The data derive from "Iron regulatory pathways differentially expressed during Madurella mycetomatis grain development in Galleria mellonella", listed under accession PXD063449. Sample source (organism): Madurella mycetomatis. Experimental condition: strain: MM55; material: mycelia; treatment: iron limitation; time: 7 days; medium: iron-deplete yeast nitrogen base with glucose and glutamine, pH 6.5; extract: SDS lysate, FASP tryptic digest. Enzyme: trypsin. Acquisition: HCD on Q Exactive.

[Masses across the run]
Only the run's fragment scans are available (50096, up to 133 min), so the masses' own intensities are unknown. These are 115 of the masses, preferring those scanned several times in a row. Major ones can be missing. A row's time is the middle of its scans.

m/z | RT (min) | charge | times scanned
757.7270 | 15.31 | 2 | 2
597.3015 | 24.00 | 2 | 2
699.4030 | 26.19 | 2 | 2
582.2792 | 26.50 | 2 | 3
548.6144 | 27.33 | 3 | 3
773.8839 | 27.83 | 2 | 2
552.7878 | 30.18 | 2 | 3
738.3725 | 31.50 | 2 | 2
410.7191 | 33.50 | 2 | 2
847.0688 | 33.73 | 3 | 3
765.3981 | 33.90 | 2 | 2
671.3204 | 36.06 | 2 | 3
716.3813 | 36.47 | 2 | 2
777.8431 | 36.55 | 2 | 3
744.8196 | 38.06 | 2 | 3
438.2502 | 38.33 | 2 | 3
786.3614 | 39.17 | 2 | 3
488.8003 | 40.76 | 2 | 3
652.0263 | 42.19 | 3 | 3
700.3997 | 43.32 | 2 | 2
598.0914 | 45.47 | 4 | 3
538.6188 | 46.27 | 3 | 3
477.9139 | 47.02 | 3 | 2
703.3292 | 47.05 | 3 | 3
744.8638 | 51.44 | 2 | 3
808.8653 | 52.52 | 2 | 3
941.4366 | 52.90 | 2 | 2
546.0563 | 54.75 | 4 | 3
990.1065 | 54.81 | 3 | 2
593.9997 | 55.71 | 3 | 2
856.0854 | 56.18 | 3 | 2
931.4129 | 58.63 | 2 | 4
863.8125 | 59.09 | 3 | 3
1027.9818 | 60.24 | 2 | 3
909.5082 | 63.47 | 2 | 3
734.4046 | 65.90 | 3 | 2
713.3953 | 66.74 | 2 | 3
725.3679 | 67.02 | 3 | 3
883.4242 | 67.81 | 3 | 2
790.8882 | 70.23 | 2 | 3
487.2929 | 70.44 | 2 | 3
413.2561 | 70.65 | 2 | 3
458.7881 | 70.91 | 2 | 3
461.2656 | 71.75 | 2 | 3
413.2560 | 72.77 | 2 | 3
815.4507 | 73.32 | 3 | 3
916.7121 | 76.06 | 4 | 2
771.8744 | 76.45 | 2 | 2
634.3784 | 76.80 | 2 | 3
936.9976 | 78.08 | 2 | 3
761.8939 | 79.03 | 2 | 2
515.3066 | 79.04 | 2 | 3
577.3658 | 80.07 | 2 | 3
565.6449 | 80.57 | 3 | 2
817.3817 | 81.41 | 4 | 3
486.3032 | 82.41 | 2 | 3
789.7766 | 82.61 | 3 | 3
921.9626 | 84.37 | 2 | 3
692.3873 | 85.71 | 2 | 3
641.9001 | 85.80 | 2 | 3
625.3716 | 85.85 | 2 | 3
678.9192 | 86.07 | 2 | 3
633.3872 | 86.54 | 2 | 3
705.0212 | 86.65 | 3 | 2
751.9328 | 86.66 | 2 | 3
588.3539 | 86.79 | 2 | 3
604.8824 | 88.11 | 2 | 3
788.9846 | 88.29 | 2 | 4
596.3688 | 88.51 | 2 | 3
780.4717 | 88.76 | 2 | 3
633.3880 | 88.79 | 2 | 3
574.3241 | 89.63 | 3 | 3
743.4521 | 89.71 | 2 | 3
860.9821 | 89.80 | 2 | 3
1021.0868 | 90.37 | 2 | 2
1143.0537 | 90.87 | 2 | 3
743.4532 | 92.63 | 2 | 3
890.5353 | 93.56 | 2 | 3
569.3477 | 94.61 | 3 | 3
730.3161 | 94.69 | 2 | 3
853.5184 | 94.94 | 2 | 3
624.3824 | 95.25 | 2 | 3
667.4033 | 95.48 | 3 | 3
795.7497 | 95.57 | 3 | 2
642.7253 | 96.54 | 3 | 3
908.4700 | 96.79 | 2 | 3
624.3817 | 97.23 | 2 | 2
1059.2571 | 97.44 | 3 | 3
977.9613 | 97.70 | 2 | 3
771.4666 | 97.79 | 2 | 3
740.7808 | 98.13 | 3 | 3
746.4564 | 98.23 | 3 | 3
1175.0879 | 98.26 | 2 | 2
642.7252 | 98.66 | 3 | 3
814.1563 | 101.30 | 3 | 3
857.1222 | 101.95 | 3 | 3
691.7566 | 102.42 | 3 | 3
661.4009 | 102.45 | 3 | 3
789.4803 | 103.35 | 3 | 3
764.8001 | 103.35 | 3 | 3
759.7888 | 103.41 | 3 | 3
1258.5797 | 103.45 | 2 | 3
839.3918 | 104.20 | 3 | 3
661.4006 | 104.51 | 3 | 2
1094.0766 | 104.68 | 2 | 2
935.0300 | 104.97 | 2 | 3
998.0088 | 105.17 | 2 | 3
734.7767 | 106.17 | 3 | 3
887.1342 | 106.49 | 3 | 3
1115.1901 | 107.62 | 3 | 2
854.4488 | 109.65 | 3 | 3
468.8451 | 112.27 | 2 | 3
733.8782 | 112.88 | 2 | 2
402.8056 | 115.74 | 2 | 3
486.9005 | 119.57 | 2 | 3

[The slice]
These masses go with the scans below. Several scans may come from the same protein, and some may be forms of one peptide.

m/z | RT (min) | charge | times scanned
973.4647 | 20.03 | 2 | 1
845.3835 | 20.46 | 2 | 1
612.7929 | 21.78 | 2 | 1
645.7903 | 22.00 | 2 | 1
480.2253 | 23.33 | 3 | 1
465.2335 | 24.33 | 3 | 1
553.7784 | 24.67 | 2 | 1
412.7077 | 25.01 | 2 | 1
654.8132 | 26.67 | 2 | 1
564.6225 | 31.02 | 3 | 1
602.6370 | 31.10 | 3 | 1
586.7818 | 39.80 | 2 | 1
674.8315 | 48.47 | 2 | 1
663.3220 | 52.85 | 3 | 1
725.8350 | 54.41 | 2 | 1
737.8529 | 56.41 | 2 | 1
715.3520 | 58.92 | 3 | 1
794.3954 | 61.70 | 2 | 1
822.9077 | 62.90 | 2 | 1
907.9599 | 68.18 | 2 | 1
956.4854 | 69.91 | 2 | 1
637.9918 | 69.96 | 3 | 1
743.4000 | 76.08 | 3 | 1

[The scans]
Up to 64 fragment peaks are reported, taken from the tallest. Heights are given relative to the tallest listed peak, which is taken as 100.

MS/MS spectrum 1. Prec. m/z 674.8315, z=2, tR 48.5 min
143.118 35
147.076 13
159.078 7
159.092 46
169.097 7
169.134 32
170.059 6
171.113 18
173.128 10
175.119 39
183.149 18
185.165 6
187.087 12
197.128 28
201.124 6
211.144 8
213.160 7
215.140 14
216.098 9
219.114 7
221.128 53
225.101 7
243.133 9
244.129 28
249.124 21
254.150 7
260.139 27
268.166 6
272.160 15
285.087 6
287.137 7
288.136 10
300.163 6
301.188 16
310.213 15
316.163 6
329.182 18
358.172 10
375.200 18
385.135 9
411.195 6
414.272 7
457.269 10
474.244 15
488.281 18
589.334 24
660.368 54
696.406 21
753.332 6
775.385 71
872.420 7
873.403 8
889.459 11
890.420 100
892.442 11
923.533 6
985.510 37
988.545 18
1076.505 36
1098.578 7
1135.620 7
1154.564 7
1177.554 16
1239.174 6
Peak identities:
175.119,y1 +R
375.200,y3 +AE
488.281,y4 +I
589.334,y5 +T
660.368,y6 +A
775.385,y7 +D
890.420,y8 +D
1076.505,y9 +W
1177.554,y10 +T
171.113,b2 +GL
272.160,b3 +T
287.137,y2-NH3
358.172,y3-NH3
872.420,y8-H2O
873.403,y8-NH3
254.150,b3-H2O
143.118,a2
197.128,internal-LT-H2O
215.140,internal-LT
260.139,internal-TW-CO
288.136,internal-TW
159.092,imm W
Suggested sequence: GLTWDDATIAER via the M+1 peak, probability 0.99

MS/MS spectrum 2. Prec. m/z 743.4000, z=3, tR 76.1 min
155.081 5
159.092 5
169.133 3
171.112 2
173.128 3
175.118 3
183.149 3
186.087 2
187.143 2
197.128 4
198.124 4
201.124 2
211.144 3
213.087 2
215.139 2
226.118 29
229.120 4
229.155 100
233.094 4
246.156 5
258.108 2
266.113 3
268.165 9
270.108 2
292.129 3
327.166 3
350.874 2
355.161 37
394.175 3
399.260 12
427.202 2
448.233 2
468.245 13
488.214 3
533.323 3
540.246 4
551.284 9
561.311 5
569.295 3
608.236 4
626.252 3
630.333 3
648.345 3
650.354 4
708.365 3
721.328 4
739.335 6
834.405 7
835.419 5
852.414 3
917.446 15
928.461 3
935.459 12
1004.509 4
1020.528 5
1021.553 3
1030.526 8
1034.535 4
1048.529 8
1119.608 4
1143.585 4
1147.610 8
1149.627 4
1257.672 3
Peak identities: -
Suggested sequence: unassigned

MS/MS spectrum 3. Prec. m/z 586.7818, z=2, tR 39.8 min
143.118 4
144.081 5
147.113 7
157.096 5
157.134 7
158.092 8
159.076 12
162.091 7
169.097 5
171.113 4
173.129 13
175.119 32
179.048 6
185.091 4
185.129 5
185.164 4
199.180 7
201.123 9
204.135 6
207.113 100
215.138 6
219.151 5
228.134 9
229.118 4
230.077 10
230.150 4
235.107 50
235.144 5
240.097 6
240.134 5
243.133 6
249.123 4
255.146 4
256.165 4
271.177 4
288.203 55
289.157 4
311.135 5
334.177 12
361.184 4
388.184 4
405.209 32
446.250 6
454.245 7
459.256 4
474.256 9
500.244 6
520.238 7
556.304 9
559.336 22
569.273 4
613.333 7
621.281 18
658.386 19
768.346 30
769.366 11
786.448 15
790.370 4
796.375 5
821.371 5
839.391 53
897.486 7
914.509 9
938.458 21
Peak identities:
175.119,y1 +R
520.238,y4 +DTE
621.281,y5 +T
839.391,y7 +AF
938.458,y8 +V
235.107,b2 +SF
334.177,b3 +V
405.209,b4 +A
768.346,b7 +FTD
158.092,y1-NH3
388.184,y3-NH3
821.371,y7-H2O
207.113,a2
143.118,internal-VA-CO
171.113,internal-VA
249.123,internal-FT
Suggested sequence: SFVAFTDTER, probability 0.99

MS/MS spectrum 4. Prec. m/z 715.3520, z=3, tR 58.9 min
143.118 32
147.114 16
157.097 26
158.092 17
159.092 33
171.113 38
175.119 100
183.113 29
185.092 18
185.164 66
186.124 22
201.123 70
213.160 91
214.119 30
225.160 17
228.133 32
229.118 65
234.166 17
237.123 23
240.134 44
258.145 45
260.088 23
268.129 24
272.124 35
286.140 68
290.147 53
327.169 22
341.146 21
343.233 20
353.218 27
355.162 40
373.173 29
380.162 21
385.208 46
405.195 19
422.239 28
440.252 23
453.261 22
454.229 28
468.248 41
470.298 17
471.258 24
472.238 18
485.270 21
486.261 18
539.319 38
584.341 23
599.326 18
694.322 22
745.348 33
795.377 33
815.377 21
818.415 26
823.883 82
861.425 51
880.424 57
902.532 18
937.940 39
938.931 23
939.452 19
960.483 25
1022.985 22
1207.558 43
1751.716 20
Peak identities:
175.119,y1 +R
290.147,y2 +D
694.322,y11^2
795.377,y13^2 +TT
823.883,y14^2 +G
880.424,y15^2 +L
937.940,y16^2 +D
1022.985,y18^2 +GI
157.097,b2 +VG
385.208,b4 +ID
158.092,y1-NH3
861.425,y7-NH3
960.483,y8-NH3
1207.558,y10-NH3
815.377,y14-NH3^2
286.140,internal-GID
Suggested sequence: VGIDLGTTYSC(+57.02)VGVFREDR, probability 0.99

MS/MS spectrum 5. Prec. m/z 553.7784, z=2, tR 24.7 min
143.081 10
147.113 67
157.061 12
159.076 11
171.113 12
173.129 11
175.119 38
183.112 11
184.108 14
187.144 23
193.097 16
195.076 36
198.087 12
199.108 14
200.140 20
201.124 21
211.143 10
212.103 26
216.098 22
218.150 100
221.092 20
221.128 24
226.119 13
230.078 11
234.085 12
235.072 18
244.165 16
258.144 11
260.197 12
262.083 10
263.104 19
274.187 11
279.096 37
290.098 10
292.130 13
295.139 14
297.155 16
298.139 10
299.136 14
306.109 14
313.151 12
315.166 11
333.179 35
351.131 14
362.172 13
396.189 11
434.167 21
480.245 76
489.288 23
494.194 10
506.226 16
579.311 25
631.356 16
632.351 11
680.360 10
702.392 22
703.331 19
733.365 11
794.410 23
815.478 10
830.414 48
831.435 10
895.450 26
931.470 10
Peak identities:
147.113,y1 +K
218.150,y2 +A
333.179,y3 +D
480.245,y4 +F
579.311,y5 +V
680.360,y6 +T
794.410,y7 +N
895.450,y8 +T
212.103,b2 +NP
313.151,b3 +T
200.140,y2-H2O
201.124,y2-NH3
315.166,y3-H2O
195.076,b2-NH3
295.139,b3-H2O
184.108,a2
362.172,internal-VFD
Suggested sequence: NPTNTVFDAK, probability 0.99

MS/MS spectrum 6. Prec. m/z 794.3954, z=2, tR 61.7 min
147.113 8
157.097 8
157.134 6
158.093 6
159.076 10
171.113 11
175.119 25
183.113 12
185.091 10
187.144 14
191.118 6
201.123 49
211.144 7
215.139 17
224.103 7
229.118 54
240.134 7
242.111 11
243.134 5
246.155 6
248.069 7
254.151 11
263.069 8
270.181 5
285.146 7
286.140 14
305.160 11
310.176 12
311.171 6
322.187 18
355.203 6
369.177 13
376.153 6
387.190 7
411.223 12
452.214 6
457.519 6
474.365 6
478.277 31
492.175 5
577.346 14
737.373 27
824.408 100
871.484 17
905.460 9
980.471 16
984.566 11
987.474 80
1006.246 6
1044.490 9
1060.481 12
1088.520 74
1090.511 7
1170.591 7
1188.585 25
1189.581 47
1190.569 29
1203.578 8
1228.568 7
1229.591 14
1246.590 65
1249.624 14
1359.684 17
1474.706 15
Peak identities:
175.119,y1 +R
322.187,y2 +F
478.277,y4 +GV
577.346,y5 +V
737.373,y6 +C(+57.02)
824.408,y7 +S
987.474,y8 +Y
1088.520,y9 +T
1246.590,y11 +GT
1359.684,y12 +L
1474.706,y13 +D
229.118,b2 +ID
158.093,y1-NH3
305.160,y2-NH3
1228.568,y11-H2O
201.123,a2
157.097,internal-VG
159.076,internal-GT
171.113,internal-LG
248.069,internal-SC(+57.02)
286.140,internal-DLG
387.190,internal-DLGT
Suggested sequence: IDLGTTYSC(+57.02)VGVFR, probability 0.99

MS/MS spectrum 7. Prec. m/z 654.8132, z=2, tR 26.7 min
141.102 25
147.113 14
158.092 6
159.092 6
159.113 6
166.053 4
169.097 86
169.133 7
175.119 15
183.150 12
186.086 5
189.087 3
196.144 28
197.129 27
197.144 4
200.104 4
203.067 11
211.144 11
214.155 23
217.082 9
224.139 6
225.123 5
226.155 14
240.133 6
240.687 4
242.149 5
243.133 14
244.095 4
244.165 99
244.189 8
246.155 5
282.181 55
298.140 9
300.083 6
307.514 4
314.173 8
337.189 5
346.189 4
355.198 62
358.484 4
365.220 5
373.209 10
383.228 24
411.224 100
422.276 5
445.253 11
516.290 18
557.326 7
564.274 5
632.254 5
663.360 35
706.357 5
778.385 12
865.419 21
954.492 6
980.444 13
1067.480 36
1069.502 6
Peak identities:
175.119,y1 +R
246.155,y2 +A
445.253,y4 +AQ
516.290,y5 +A
663.360,y6 +F
778.385,y7 +D
865.419,y8 +S
980.444,y9 +D
1067.480,y10 +S
242.149,b2 +QI
158.092,y1-NH3
224.139,b2-H2O
225.123,b2-NH3
214.155,a2
Suggested sequence: QISDSDFAAQAR, probability 0.99

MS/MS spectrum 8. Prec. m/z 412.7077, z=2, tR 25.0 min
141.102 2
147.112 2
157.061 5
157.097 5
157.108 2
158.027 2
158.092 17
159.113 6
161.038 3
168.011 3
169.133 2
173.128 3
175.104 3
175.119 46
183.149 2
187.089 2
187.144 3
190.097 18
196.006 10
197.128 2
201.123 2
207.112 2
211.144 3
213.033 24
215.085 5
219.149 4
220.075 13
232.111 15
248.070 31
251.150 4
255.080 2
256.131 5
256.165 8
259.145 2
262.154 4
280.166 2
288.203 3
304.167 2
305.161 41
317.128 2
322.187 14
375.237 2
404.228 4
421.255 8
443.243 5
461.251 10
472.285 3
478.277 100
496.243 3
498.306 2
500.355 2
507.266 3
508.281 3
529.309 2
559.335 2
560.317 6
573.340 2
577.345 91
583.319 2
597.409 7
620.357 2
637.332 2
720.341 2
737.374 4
Relative to scan 6, the neutral mass is about 763.38 Da lighter. The peaks in common include scan 6's y1, y2, y4, y5 and y6.
Peak identities:
175.119,y1 +R
322.187,y2 +F
421.255,y3 +V
478.277,y4 +G
577.345,y5 +V
737.374,y6 +C(+57.02)
248.070,b2 +SC(+57.02)
157.108,y1-H2O
158.092,y1-NH3
305.161,y2-NH3
404.228,y3-NH3
461.251,y4-NH3
560.317,y5-NH3
220.075,a2
157.097,internal-VG
256.165,internal-VGV
304.167,internal-GVF
317.128,internal-C(+57.02)VG
Suggested sequence: SC(+57.02)VGVFR, probability 0.99

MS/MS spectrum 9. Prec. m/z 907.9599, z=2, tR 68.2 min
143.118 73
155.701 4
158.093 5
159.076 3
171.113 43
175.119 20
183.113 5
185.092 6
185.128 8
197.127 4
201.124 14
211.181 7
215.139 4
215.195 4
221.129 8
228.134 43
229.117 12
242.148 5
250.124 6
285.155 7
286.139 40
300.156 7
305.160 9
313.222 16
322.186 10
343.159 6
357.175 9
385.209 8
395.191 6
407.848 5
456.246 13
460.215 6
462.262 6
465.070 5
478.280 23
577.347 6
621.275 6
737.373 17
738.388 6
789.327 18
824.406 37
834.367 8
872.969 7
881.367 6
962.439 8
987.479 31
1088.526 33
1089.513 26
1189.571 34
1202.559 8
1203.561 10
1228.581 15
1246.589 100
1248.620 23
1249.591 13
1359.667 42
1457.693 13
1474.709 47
Compared with scan 6, the neutral mass is about 227.13 Da heavier. Shared peaks include scan 6's y5, y6, y7, y8, y9, y11, y12 and y13. Shifted by that mass: scan 6's b2 to 456.246 (b5 here).
Peak identities:
175.119,y1 +R
322.186,y2 +F
478.280,y4 +GV
577.347,y5 +V
737.373,y6 +C(+57.02)
824.406,y7 +S
987.479,y8 +Y
1088.526,y9 +T
1189.571,y10 +T
1246.589,y11 +G
1359.667,y12 +L
1474.709,y13 +D
171.113,b2 +AV
228.134,b3 +G
456.246,b5 +ID
158.093,y1-NH3
305.160,y2-NH3
1228.581,y11-H2O
1457.693,y13-NH3
143.118,a2
159.076,internal-GT
201.124,internal-ID-CO
229.117,internal-ID
286.139,internal-GID
385.209,internal-VGID
Suggested sequence: AVGIDLGTTYSC(+57.02)VGVFR, probability 0.99

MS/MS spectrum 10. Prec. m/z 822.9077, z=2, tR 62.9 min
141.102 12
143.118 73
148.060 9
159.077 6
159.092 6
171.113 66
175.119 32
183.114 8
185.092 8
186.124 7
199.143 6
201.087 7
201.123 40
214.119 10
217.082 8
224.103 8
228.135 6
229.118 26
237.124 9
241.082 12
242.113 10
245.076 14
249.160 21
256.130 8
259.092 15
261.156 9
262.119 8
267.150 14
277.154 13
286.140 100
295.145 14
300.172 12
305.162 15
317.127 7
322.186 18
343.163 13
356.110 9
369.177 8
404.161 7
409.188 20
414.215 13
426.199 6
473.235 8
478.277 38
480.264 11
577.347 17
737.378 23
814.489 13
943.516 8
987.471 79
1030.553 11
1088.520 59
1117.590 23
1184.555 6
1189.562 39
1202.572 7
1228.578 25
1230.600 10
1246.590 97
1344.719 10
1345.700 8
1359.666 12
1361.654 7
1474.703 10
Against scan 6, this peptide measures about 57.02 Da heavier. Recurring here: that scan's y4, y5, y6, y8, y9, y11, y12 and y13. Moved by the same mass: scan 6's b2 to 286.140 (b3 here).
Peak identities:
175.119,y1 +R
322.186,y2 +F
478.277,y4 +GV
577.347,y5 +V
737.378,y6 +C(+57.02)
987.471,y8 +YS
1088.520,y9 +T
1189.562,y10 +T
1246.590,y11 +G
1359.666,y12 +L
1474.703,y13 +D
171.113,b2 +GI
286.140,b3 +D
305.162,y2-NH3
1228.578,y11-H2O
143.118,a2
159.077,internal-GT
201.123,internal-ID-CO
229.118,internal-ID
317.127,internal-C(+57.02)VG
404.161,internal-SC(+57.02)VG
Suggested sequence: GIDLGTTYSC(+57.02)VGVFR, probability 0.99

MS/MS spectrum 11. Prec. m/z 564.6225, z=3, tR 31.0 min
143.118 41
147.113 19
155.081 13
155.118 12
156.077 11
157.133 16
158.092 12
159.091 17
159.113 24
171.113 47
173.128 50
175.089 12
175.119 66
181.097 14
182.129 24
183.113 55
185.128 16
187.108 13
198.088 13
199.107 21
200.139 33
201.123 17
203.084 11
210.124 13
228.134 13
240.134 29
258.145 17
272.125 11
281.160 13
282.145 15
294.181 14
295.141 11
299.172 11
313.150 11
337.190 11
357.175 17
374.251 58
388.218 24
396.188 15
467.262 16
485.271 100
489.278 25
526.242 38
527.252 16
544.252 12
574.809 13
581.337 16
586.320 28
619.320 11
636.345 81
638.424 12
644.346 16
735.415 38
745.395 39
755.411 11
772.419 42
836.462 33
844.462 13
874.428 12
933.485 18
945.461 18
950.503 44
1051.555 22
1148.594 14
Peak identities:
175.119,y1 +R
374.251,y3 +AK
489.278,y4 +D
636.345,y5 +F
735.415,y6 +V
836.462,y7 +T
950.503,y8 +N
1051.555,y9 +T
1148.594,y10 +P
574.809,y10^2
228.134,b2 +QV
299.172,b3 +A
544.252,b5 +MN
158.092,y1-NH3
619.320,y5-NH3
933.485,y8-NH3
210.124,b2-H2O
281.160,b3-H2O
282.145,b3-NH3
526.242,b5-H2O
200.139,a2
295.141,internal-NPT-H2O
313.150,internal-NPT
Suggested sequence: QVAMNPTNTVFDAKR, probability 0.99

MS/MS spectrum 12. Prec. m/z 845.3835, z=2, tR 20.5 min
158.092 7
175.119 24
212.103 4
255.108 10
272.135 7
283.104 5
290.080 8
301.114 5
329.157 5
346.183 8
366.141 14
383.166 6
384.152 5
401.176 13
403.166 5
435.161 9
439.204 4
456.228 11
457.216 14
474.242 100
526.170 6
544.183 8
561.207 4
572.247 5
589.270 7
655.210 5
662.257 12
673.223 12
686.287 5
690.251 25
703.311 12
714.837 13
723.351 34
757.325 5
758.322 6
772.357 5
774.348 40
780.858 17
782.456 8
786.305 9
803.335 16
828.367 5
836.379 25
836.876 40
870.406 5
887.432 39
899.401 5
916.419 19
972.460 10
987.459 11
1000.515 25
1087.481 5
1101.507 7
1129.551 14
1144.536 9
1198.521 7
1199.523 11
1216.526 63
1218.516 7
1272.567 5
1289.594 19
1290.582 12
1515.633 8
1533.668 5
Peak identities:
175.119,y1 +R
346.183,y3 +GN
474.242,y4 +Q
589.270,y5 +D
703.311,y6 +N
774.348,y7 +A
887.432,y8 +I
1000.515,y9 +I
1129.551,y10 +E
1289.594,y11 +C(+57.02)
723.351,y12^2 +R
780.858,y13^2 +D
401.176,b3 +EDR
561.207,b4 +C(+57.02)
690.251,b5 +E
803.335,b6 +I
916.419,b7 +I
987.459,b8 +A
1101.507,b9 +N
1216.526,b10 +D
1515.633,b13 +QGN
758.322,b13^2
158.092,y1-NH3
272.135,y2-NH3
329.157,y3-NH3
456.228,y4-H2O
457.216,y4-NH3
572.247,y5-NH3
686.287,y6-NH3
757.325,y7-NH3
870.406,y8-NH3
1272.567,y11-NH3
714.837,y12-NH3^2
772.357,y13-NH3^2
383.166,b3-H2O
384.152,b3-NH3
544.183,b4-NH3
673.223,b5-NH3
786.305,b6-NH3
899.401,b7-NH3
1198.521,b10-H2O
662.257,a5
836.379,precursor-H2O^2
836.876,precursor-NH3^2
290.080,internal-C(+57.02)E
301.114,internal-AND
403.166,internal-C(+57.02)EI
Suggested sequence: EDRC(+57.02)EIIANDQGNR, probability 0.99

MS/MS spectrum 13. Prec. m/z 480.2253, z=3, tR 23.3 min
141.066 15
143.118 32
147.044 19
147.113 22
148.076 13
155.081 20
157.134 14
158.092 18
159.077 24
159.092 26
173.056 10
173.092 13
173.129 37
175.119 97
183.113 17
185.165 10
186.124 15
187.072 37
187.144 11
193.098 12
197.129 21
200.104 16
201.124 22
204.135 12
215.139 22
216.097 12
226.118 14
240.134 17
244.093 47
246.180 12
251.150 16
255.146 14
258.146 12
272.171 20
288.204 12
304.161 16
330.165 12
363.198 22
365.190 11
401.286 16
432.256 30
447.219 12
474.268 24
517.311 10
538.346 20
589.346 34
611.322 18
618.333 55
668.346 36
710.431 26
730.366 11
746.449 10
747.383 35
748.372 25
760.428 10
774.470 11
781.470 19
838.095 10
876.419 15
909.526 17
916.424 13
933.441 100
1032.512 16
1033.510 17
Peak identities:
175.119,y1 +R
304.161,y2 +E
432.256,y3 +K
618.333,y4 +W
747.383,y5 +E
876.419,y6 +E
933.441,y7 +G
1032.512,y8 +V
158.092,y1-NH3
365.190,y5-H2O^2
916.424,y7-NH3
193.098,a2
244.093,internal-GGE
159.092,imm W
1033.510,y8+i
Suggested sequence: YGGEVGEEWKER, probability 0.99

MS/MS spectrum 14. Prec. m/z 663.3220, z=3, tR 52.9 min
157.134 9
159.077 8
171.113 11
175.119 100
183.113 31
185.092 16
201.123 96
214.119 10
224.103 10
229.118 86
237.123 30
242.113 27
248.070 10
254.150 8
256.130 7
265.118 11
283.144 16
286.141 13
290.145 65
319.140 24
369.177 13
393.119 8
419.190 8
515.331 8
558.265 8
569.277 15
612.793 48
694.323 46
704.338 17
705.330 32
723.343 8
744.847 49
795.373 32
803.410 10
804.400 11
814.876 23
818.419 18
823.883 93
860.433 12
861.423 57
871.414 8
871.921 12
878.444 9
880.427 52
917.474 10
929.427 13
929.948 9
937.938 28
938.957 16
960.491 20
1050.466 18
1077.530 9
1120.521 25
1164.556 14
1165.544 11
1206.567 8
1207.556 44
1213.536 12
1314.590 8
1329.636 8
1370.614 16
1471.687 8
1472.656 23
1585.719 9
Compared with scan 4, the neutral mass is about 156.09 Da lighter. The peaks in common include that scan's y1, y2, y11^2, y13^2, y14^2, y15^2 and y16^2. Moved by the same mass: scan 4's b4 to 229.118 (b2 here).
Peak identities:
175.119,y1 +R
290.145,y2 +D
419.190,y3 +E
878.444,y7
569.277,y9^2 +C(+57.02)V
612.793,y10^2 +S
694.323,y11^2 +Y
744.847,y12^2 +T
795.373,y13^2 +T
823.883,y14^2 +G
880.427,y15^2 +L
937.938,y16^2 +D
229.118,b2 +ID
558.265,y4-NH3
705.330,y5-NH3
803.410,y6-H2O
804.400,y6-NH3
860.433,y7-H2O
861.423,y7-NH3
960.491,y8-NH3
1120.521,y9-NH3
1206.567,y10-H2O
1207.556,y10-NH3
1370.614,y11-NH3
814.876,y14-H2O^2
871.414,y15-H2O^2
871.921,y15-NH3^2
929.427,y16-NH3^2
201.123,a2
159.077,internal-GT
171.113,internal-LG
237.123,internal-TY-CO
248.070,internal-SC(+57.02)
265.118,internal-TY
286.141,internal-DLG
Suggested sequence: IDLGTTYSC(+57.02)VGVFREDR, probability 0.99

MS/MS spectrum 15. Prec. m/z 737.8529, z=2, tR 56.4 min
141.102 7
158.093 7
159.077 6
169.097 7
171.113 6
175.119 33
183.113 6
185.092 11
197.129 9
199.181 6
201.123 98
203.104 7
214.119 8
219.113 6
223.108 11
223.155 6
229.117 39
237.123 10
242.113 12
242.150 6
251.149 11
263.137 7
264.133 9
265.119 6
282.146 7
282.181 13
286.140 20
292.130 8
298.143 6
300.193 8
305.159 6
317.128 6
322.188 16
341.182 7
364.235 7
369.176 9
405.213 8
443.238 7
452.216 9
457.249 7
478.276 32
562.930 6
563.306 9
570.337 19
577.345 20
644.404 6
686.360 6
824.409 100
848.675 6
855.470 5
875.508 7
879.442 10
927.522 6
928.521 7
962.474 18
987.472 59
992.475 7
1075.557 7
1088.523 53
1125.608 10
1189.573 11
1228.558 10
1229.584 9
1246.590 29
Relative to scan 6, the neutral mass is about 113.09 Da lighter. The peaks in common include that scan's y1, y2, y4, y5, y7, y8, y9 and y11.
Peak identities:
175.119,y1 +R
322.188,y2 +F
478.276,y4 +GV
577.345,y5 +V
824.409,y7 +SC(+57.02)
987.472,y8 +Y
1088.523,y9 +T
1189.573,y10 +T
1246.590,y11 +G
229.117,b2 +DL
286.140,b3 +G
158.093,y1-NH3
305.159,y2-NH3
369.176,b4-H2O
201.123,a2
159.077,internal-GT
171.113,internal-LG
185.092,internal-TT-H2O
203.104,internal-TT
237.123,internal-TY-CO
265.119,internal-TY
317.128,internal-C(+57.02)VG
Suggested sequence: DLGTTYSC(+57.02)VGVFR, probability 0.99

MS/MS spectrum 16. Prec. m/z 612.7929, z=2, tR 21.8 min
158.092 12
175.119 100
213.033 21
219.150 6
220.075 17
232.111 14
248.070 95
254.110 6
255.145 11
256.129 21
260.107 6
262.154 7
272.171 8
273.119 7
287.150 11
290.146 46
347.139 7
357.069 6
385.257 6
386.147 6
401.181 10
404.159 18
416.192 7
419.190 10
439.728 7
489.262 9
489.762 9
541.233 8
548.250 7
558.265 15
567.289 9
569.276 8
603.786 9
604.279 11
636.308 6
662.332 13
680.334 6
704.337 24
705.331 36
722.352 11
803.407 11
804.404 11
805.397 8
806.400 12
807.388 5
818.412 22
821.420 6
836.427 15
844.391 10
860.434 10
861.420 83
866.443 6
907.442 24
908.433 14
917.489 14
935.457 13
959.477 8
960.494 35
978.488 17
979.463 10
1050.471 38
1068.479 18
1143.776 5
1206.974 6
Relative to scan 8, this peptide measures about 400.17 Da heavier. Shared peaks include scan 8's b2 and y1. Moved by the same mass: scan 8's y2 to 722.352 (y5 here), y3 to 821.420 (y6 here).
Peak identities:
175.119,y1 +R
290.146,y2 +D
419.190,y3 +E
722.352,y5 +FR
821.420,y6 +V
439.728,y7^2 +G
489.262,y8^2 +V
569.276,y9^2 +C(+57.02)
248.070,b2 +SC(+57.02)
347.139,b3 +V
404.159,b4 +G
806.400,b7 +VFR
1050.471,b9 +ED
158.092,y1-NH3
273.119,y2-NH3
401.181,y3-H2O
558.265,y4-NH3
704.337,y5-H2O
705.331,y5-NH3
803.407,y6-H2O
804.404,y6-NH3
860.434,y7-H2O
861.420,y7-NH3
960.494,y8-NH3
386.147,b4-H2O
220.075,a2
603.786,precursor-H2O^2
604.279,precursor-NH3^2
232.111,internal-C(+57.02)V-CO
260.107,internal-C(+57.02)V
548.250,internal-FRED
489.762,y8^2+i
Suggested sequence: SC(+57.02)VGVFREDR, probability 0.99

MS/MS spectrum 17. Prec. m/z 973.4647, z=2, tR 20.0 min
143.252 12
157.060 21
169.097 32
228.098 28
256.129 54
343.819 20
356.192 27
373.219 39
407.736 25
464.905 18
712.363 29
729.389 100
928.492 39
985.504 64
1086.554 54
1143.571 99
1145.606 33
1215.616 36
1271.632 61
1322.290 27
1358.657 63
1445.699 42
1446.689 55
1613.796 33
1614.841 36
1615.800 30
Peak identities:
373.219,y3 +PTR
729.389,y7
928.492,y10 +GAA
985.504,y11 +G
1086.554,y12 +T
1143.571,y13 +G
1271.632,y15 +GA
1358.657,y16 +S
1445.699,y17 +S
1613.796,y19 +PA
356.192,y3-NH3
712.363,y7-NH3
157.060,b2-H2O
228.098,b3-H2O
169.097,internal-PA
256.129,internal-ASP
Suggested sequence: SSASPASSGAGTGGAAPSTAPTR, probability 0.90

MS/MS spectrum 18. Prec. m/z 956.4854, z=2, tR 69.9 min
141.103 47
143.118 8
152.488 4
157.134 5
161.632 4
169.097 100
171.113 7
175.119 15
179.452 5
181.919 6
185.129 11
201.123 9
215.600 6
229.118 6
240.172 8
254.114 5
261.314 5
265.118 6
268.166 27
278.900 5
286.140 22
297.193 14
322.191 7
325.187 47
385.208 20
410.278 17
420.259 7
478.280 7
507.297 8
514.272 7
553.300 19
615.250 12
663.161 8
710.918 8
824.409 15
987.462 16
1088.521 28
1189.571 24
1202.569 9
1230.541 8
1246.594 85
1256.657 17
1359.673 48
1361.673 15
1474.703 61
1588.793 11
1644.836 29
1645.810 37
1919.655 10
Relative to scan 9, the neutral mass is about 97.05 Da heavier. Shared peaks include scan 9's y2, y4, y7, y9, y10, y11, y12 and y13. Moved by the same mass: scan 9's b2 to 268.166 (b3 here), b3 to 325.187 (b4 here), b5 to 553.300 (b6 here).
Peak identities:
175.119,y1 +R
322.191,y2 +F
478.280,y4 +GV
824.409,y7 +SC(+57.02)V
1088.521,y9 +TY
1189.571,y10 +T
1246.594,y11 +G
1359.673,y12 +L
1474.703,y13 +D
169.097,b2 +PA
268.166,b3 +V
325.187,b4 +G
553.300,b6 +ID
420.259,b5-H2O
141.103,a2
240.172,a3
297.193,a4
143.118,internal-AV-CO
171.113,internal-AV
201.123,internal-ID-CO
229.118,internal-ID
265.118,internal-TY
286.140,internal-GID
385.208,internal-VGID
Suggested sequence: PAVGIDLGTTYSC(+57.02)VGVFR, probability 0.99

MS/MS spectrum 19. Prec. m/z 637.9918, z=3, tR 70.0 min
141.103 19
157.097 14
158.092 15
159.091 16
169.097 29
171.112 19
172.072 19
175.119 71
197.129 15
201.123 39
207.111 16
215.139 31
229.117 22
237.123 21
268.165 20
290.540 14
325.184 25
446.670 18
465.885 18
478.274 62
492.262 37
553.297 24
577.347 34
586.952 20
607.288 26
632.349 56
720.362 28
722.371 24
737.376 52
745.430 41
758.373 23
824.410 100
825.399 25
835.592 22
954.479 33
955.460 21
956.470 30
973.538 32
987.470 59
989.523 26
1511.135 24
Same neutral mass as scan 18, at another charge and at about the same time. The peaks in common include that scan's b2, b3, b4, b6, y1, y4 and y7.
Peak identities:
175.119,y1 +R
478.274,y4 +GVF
577.347,y5 +V
737.376,y6 +C(+57.02)
824.410,y7 +S
987.470,y8 +Y
169.097,b2 +PA
268.165,b3 +V
325.184,b4 +G
553.297,b6 +ID
158.092,y1-NH3
141.103,a2
157.097,internal-VG
171.112,internal-AV
201.123,internal-ID-CO
229.117,internal-ID
Suggested sequence: PAVGIDLGTTYSC(+57.02)VGVFR, probability 0.99

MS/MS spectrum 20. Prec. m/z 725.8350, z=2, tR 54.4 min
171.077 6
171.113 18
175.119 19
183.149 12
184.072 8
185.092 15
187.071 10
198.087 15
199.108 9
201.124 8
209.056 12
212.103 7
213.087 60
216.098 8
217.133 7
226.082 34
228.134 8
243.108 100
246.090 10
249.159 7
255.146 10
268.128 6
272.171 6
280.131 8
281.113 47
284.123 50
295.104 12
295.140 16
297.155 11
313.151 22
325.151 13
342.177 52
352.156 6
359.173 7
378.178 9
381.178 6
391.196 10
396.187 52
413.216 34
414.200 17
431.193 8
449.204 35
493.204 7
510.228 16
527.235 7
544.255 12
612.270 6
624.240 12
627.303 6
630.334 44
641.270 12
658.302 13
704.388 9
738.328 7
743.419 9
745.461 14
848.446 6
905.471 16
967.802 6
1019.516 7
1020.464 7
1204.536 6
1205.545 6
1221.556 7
Peak identities:
281.113,y2 +FD
243.108,b2 +NQ
342.177,b3 +V
413.216,b4 +A
544.255,b5 +M
658.302,b6 +N
226.082,b2-NH3
325.151,b3-NH3
396.187,b4-NH3
641.270,b6-NH3
738.328,b7-NH3
295.140,internal-NPT-H2O
313.151,internal-NPT
414.200,internal-PTNT
Suggested sequence: NQVAMNPTNTVFD, probability 0.99

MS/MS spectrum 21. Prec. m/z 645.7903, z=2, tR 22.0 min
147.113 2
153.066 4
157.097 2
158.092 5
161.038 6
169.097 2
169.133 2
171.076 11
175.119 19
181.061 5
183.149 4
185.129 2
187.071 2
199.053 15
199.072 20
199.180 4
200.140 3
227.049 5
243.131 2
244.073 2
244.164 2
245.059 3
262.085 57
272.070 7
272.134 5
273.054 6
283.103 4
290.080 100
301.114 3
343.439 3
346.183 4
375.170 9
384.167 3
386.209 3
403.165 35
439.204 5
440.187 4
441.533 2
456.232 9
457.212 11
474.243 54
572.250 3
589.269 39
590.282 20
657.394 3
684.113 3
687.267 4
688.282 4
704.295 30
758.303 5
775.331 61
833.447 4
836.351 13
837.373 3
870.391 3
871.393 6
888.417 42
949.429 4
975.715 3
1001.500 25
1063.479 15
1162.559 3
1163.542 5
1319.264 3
Relative to scan 12, the neutral mass is about 399.19 Da lighter. The peaks in common include scan 12's y1, y3, y4 and y5.
Peak identities:
175.119,y1 +R
346.183,y3 +GN
474.243,y4 +Q
589.269,y5 +D
704.295,y6 +N(+0.98)
775.331,y7 +A
888.417,y8 +I
1001.500,y9 +I
290.080,b2 +C(+57.02)E
403.165,b3 +I
158.092,y1-NH3
272.134,y2-NH3
456.232,y4-H2O
457.212,y4-NH3
687.267,y6-NH3
758.303,y7-NH3
871.393,y8-NH3
272.070,b2-H2O
262.085,a2
375.170,a3
185.129,internal-IA
187.071,internal-AN(+0.98)
301.114,internal-DQG
Suggested sequence: C(+57.02)EIIAN(+0.98)DQGNR, probability 0.99

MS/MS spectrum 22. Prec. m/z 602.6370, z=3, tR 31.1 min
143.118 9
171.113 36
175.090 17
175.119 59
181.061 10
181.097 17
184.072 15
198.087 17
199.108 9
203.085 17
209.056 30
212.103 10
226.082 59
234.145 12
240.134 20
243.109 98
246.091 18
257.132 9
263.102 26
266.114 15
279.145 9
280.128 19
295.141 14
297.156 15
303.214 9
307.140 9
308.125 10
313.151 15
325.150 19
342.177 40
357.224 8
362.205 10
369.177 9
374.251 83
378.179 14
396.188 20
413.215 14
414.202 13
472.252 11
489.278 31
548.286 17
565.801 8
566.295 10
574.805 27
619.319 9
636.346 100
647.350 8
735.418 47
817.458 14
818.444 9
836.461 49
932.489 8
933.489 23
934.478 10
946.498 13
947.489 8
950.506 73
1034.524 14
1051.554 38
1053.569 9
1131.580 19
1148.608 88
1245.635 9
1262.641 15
Against scan 11, the neutral mass is about 114.04 Da heavier. Recurring here: scan 11's y4, y5, y6, y7, y8, y9, y10 and y10^2. Shifted by that mass: scan 11's b2 to 342.177 (b3 here), b3 to 413.215 (b4 here).
Peak identities:
175.119,y1 +R
303.214,y2 +K
374.251,y3 +A
489.278,y4 +D
636.346,y5 +F
735.418,y6 +V
836.461,y7 +T
950.506,y8 +N
1051.554,y9 +T
1148.608,y10 +P
574.805,y10^2
1262.641,y11 +N
243.109,b2 +NQ
342.177,b3 +V
413.215,b4 +A
357.224,y3-NH3
472.252,y4-NH3
619.319,y5-NH3
932.489,y8-H2O
1034.524,y9-NH3
1131.580,y10-NH3
565.801,y10-H2O^2
566.295,y10-NH3^2
226.082,b2-NH3
325.150,b3-NH3
396.188,b4-NH3
143.118,internal-VA-CO
171.113,internal-VA
175.090,internal-AM-CO
181.097,internal-PT-H2O
199.108,internal-PT
203.085,internal-AM
212.103,internal-NP
246.091,internal-MN
263.102,internal-FD
295.141,internal-NPT-H2O
313.151,internal-NPT
414.202,internal-PTNT
Suggested sequence: NQVAMNPTNTVFDAKR, probability 0.99

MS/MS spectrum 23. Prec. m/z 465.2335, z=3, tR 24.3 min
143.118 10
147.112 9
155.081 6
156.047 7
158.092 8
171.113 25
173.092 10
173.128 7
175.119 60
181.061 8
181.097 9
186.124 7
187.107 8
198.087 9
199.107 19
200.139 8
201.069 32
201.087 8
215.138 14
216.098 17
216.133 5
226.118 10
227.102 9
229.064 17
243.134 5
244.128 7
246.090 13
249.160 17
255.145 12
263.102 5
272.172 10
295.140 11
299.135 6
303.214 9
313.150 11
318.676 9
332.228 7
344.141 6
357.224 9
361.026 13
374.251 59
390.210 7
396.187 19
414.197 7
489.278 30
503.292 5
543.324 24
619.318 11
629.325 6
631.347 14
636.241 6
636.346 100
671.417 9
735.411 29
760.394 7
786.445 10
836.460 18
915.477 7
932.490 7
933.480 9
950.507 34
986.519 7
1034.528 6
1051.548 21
Compared with scan 11, this peptide measures about 298.17 Da lighter. Recurring here: scan 11's y1, y3, y4, y5, y6, y7, y8 and y9. Moved by the same mass: scan 11's b5 to 246.090 (b2 here).
Peak identities:
175.119,y1 +R
303.214,y2 +K
374.251,y3 +A
489.278,y4 +D
636.346,y5 +F
318.676,y5^2
735.411,y6 +V
836.460,y7 +T
950.507,y8 +N
1051.548,y9 +T
246.090,b2 +MN
158.092,y1-NH3
357.224,y3-NH3
619.318,y5-NH3
932.490,y8-H2O
933.480,y8-NH3
1034.528,y9-NH3
229.064,b2-NH3
171.113,internal-PT-CO
181.097,internal-PT-H2O
198.087,internal-TN-H2O
199.107,internal-PT
200.139,internal-AK
216.098,internal-TN
263.102,internal-FD
295.140,internal-NPT-H2O
313.150,internal-NPT
414.197,internal-PTNT
Suggested sequence: MNPTNTVFDAKR, probability 0.99

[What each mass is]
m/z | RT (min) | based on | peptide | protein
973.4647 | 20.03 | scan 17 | SSASPASSGAGTGGAAPSTAPTR | ADP-ribosylation factor GTPase-activating protein GCS1 (A0A150ASP5)
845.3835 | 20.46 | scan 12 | EDRC(+57.02)EIIANDQGNR | Heat shock 70 kDa protein (A0A175WDC7)
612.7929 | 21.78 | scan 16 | SC(+57.02)VGVFREDR | Heat shock 70 kDa protein (A0A175WDC7)
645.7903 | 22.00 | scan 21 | C(+57.02)EIIAN(+0.98)DQGNR | Heat shock 70 kDa protein (A0A175WDC7)
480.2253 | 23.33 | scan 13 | YGGEVGEEWKER | ADP-ribosylation factor GTPase-activating protein GCS1 (A0A150ASP5)
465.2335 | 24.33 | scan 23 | MNPTNTVFDAKR | Heat shock 70 kDa protein (A0A175WDC7)
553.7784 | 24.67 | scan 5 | NPTNTVFDAK | Heat shock 70 kDa protein (A0A175WDC7)
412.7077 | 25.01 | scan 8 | SC(+57.02)VGVFR | Heat shock 70 kDa protein (A0A175WDC7)
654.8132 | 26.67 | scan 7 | QISDSDFAAQAR | ADP-ribosylation factor GTPase-activating protein GCS1 (A0A150ASP5)
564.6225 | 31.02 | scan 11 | QVAMNPTNTVFDAKR | Heat shock 70 kDa protein (A0A175WDC7)
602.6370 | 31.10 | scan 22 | NQVAMNPTNTVFDAKR | Heat shock 70 kDa protein (A0A175WDC7)
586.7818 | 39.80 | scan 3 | SFVAFTDTER | Heat shock 70 kDa protein (A0A175WDC7)
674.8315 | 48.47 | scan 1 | GLTWDDATIAER via the M+1 peak | ADP-ribosylation factor GTPase-activating protein GCS1 (A0A150ASP5)
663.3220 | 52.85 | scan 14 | IDLGTTYSC(+57.02)VGVFREDR | Heat shock 70 kDa protein (A0A175WDC7)
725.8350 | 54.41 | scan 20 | NQVAMNPTNTVFD | Heat shock 70 kDa protein (A0A175WDC7)
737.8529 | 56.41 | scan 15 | DLGTTYSC(+57.02)VGVFR | Heat shock 70 kDa protein (A0A175WDC7)
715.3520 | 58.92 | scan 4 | VGIDLGTTYSC(+57.02)VGVFREDR | Heat shock 70 kDa protein (A0A175WDC7)
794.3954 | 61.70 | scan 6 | IDLGTTYSC(+57.02)VGVFR | Heat shock 70 kDa protein (A0A175WDC7)
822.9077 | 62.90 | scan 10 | GIDLGTTYSC(+57.02)VGVFR | Heat shock 70 kDa protein (A0A175WDC7)
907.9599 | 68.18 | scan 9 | AVGIDLGTTYSC(+57.02)VGVFR | Heat shock 70 kDa protein (A0A175WDC7)
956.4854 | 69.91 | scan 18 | PAVGIDLGTTYSC(+57.02)VGVFR | Heat shock 70 kDa protein (A0A175WDC7)
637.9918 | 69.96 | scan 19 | PAVGIDLGTTYSC(+57.02)VGVFR | Heat shock 70 kDa protein (A0A175WDC7)
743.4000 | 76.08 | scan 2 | unlabelled | -

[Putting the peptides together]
- Scans 1, 7, 13 and 17: 4 peptides of ADP-ribosylation factor GTPase-activating protein GCS1 (MMYC01_200136, A0A150ASP5). These scans cover residues 104-127, 148-170 and 286-297 of its 391 residues.
- Scans 3, 4, 5, 6, 8, 9, 10, 11, 12, 14, 15, 16, 18, 19, 20, 21, 22 and 23: 17 peptides of Heat shock 70 kDa protein (MMYC01_202034, A0A175WDC7). These scans cover residues 3-34, 38-47 and 55-70 of its 639 residues.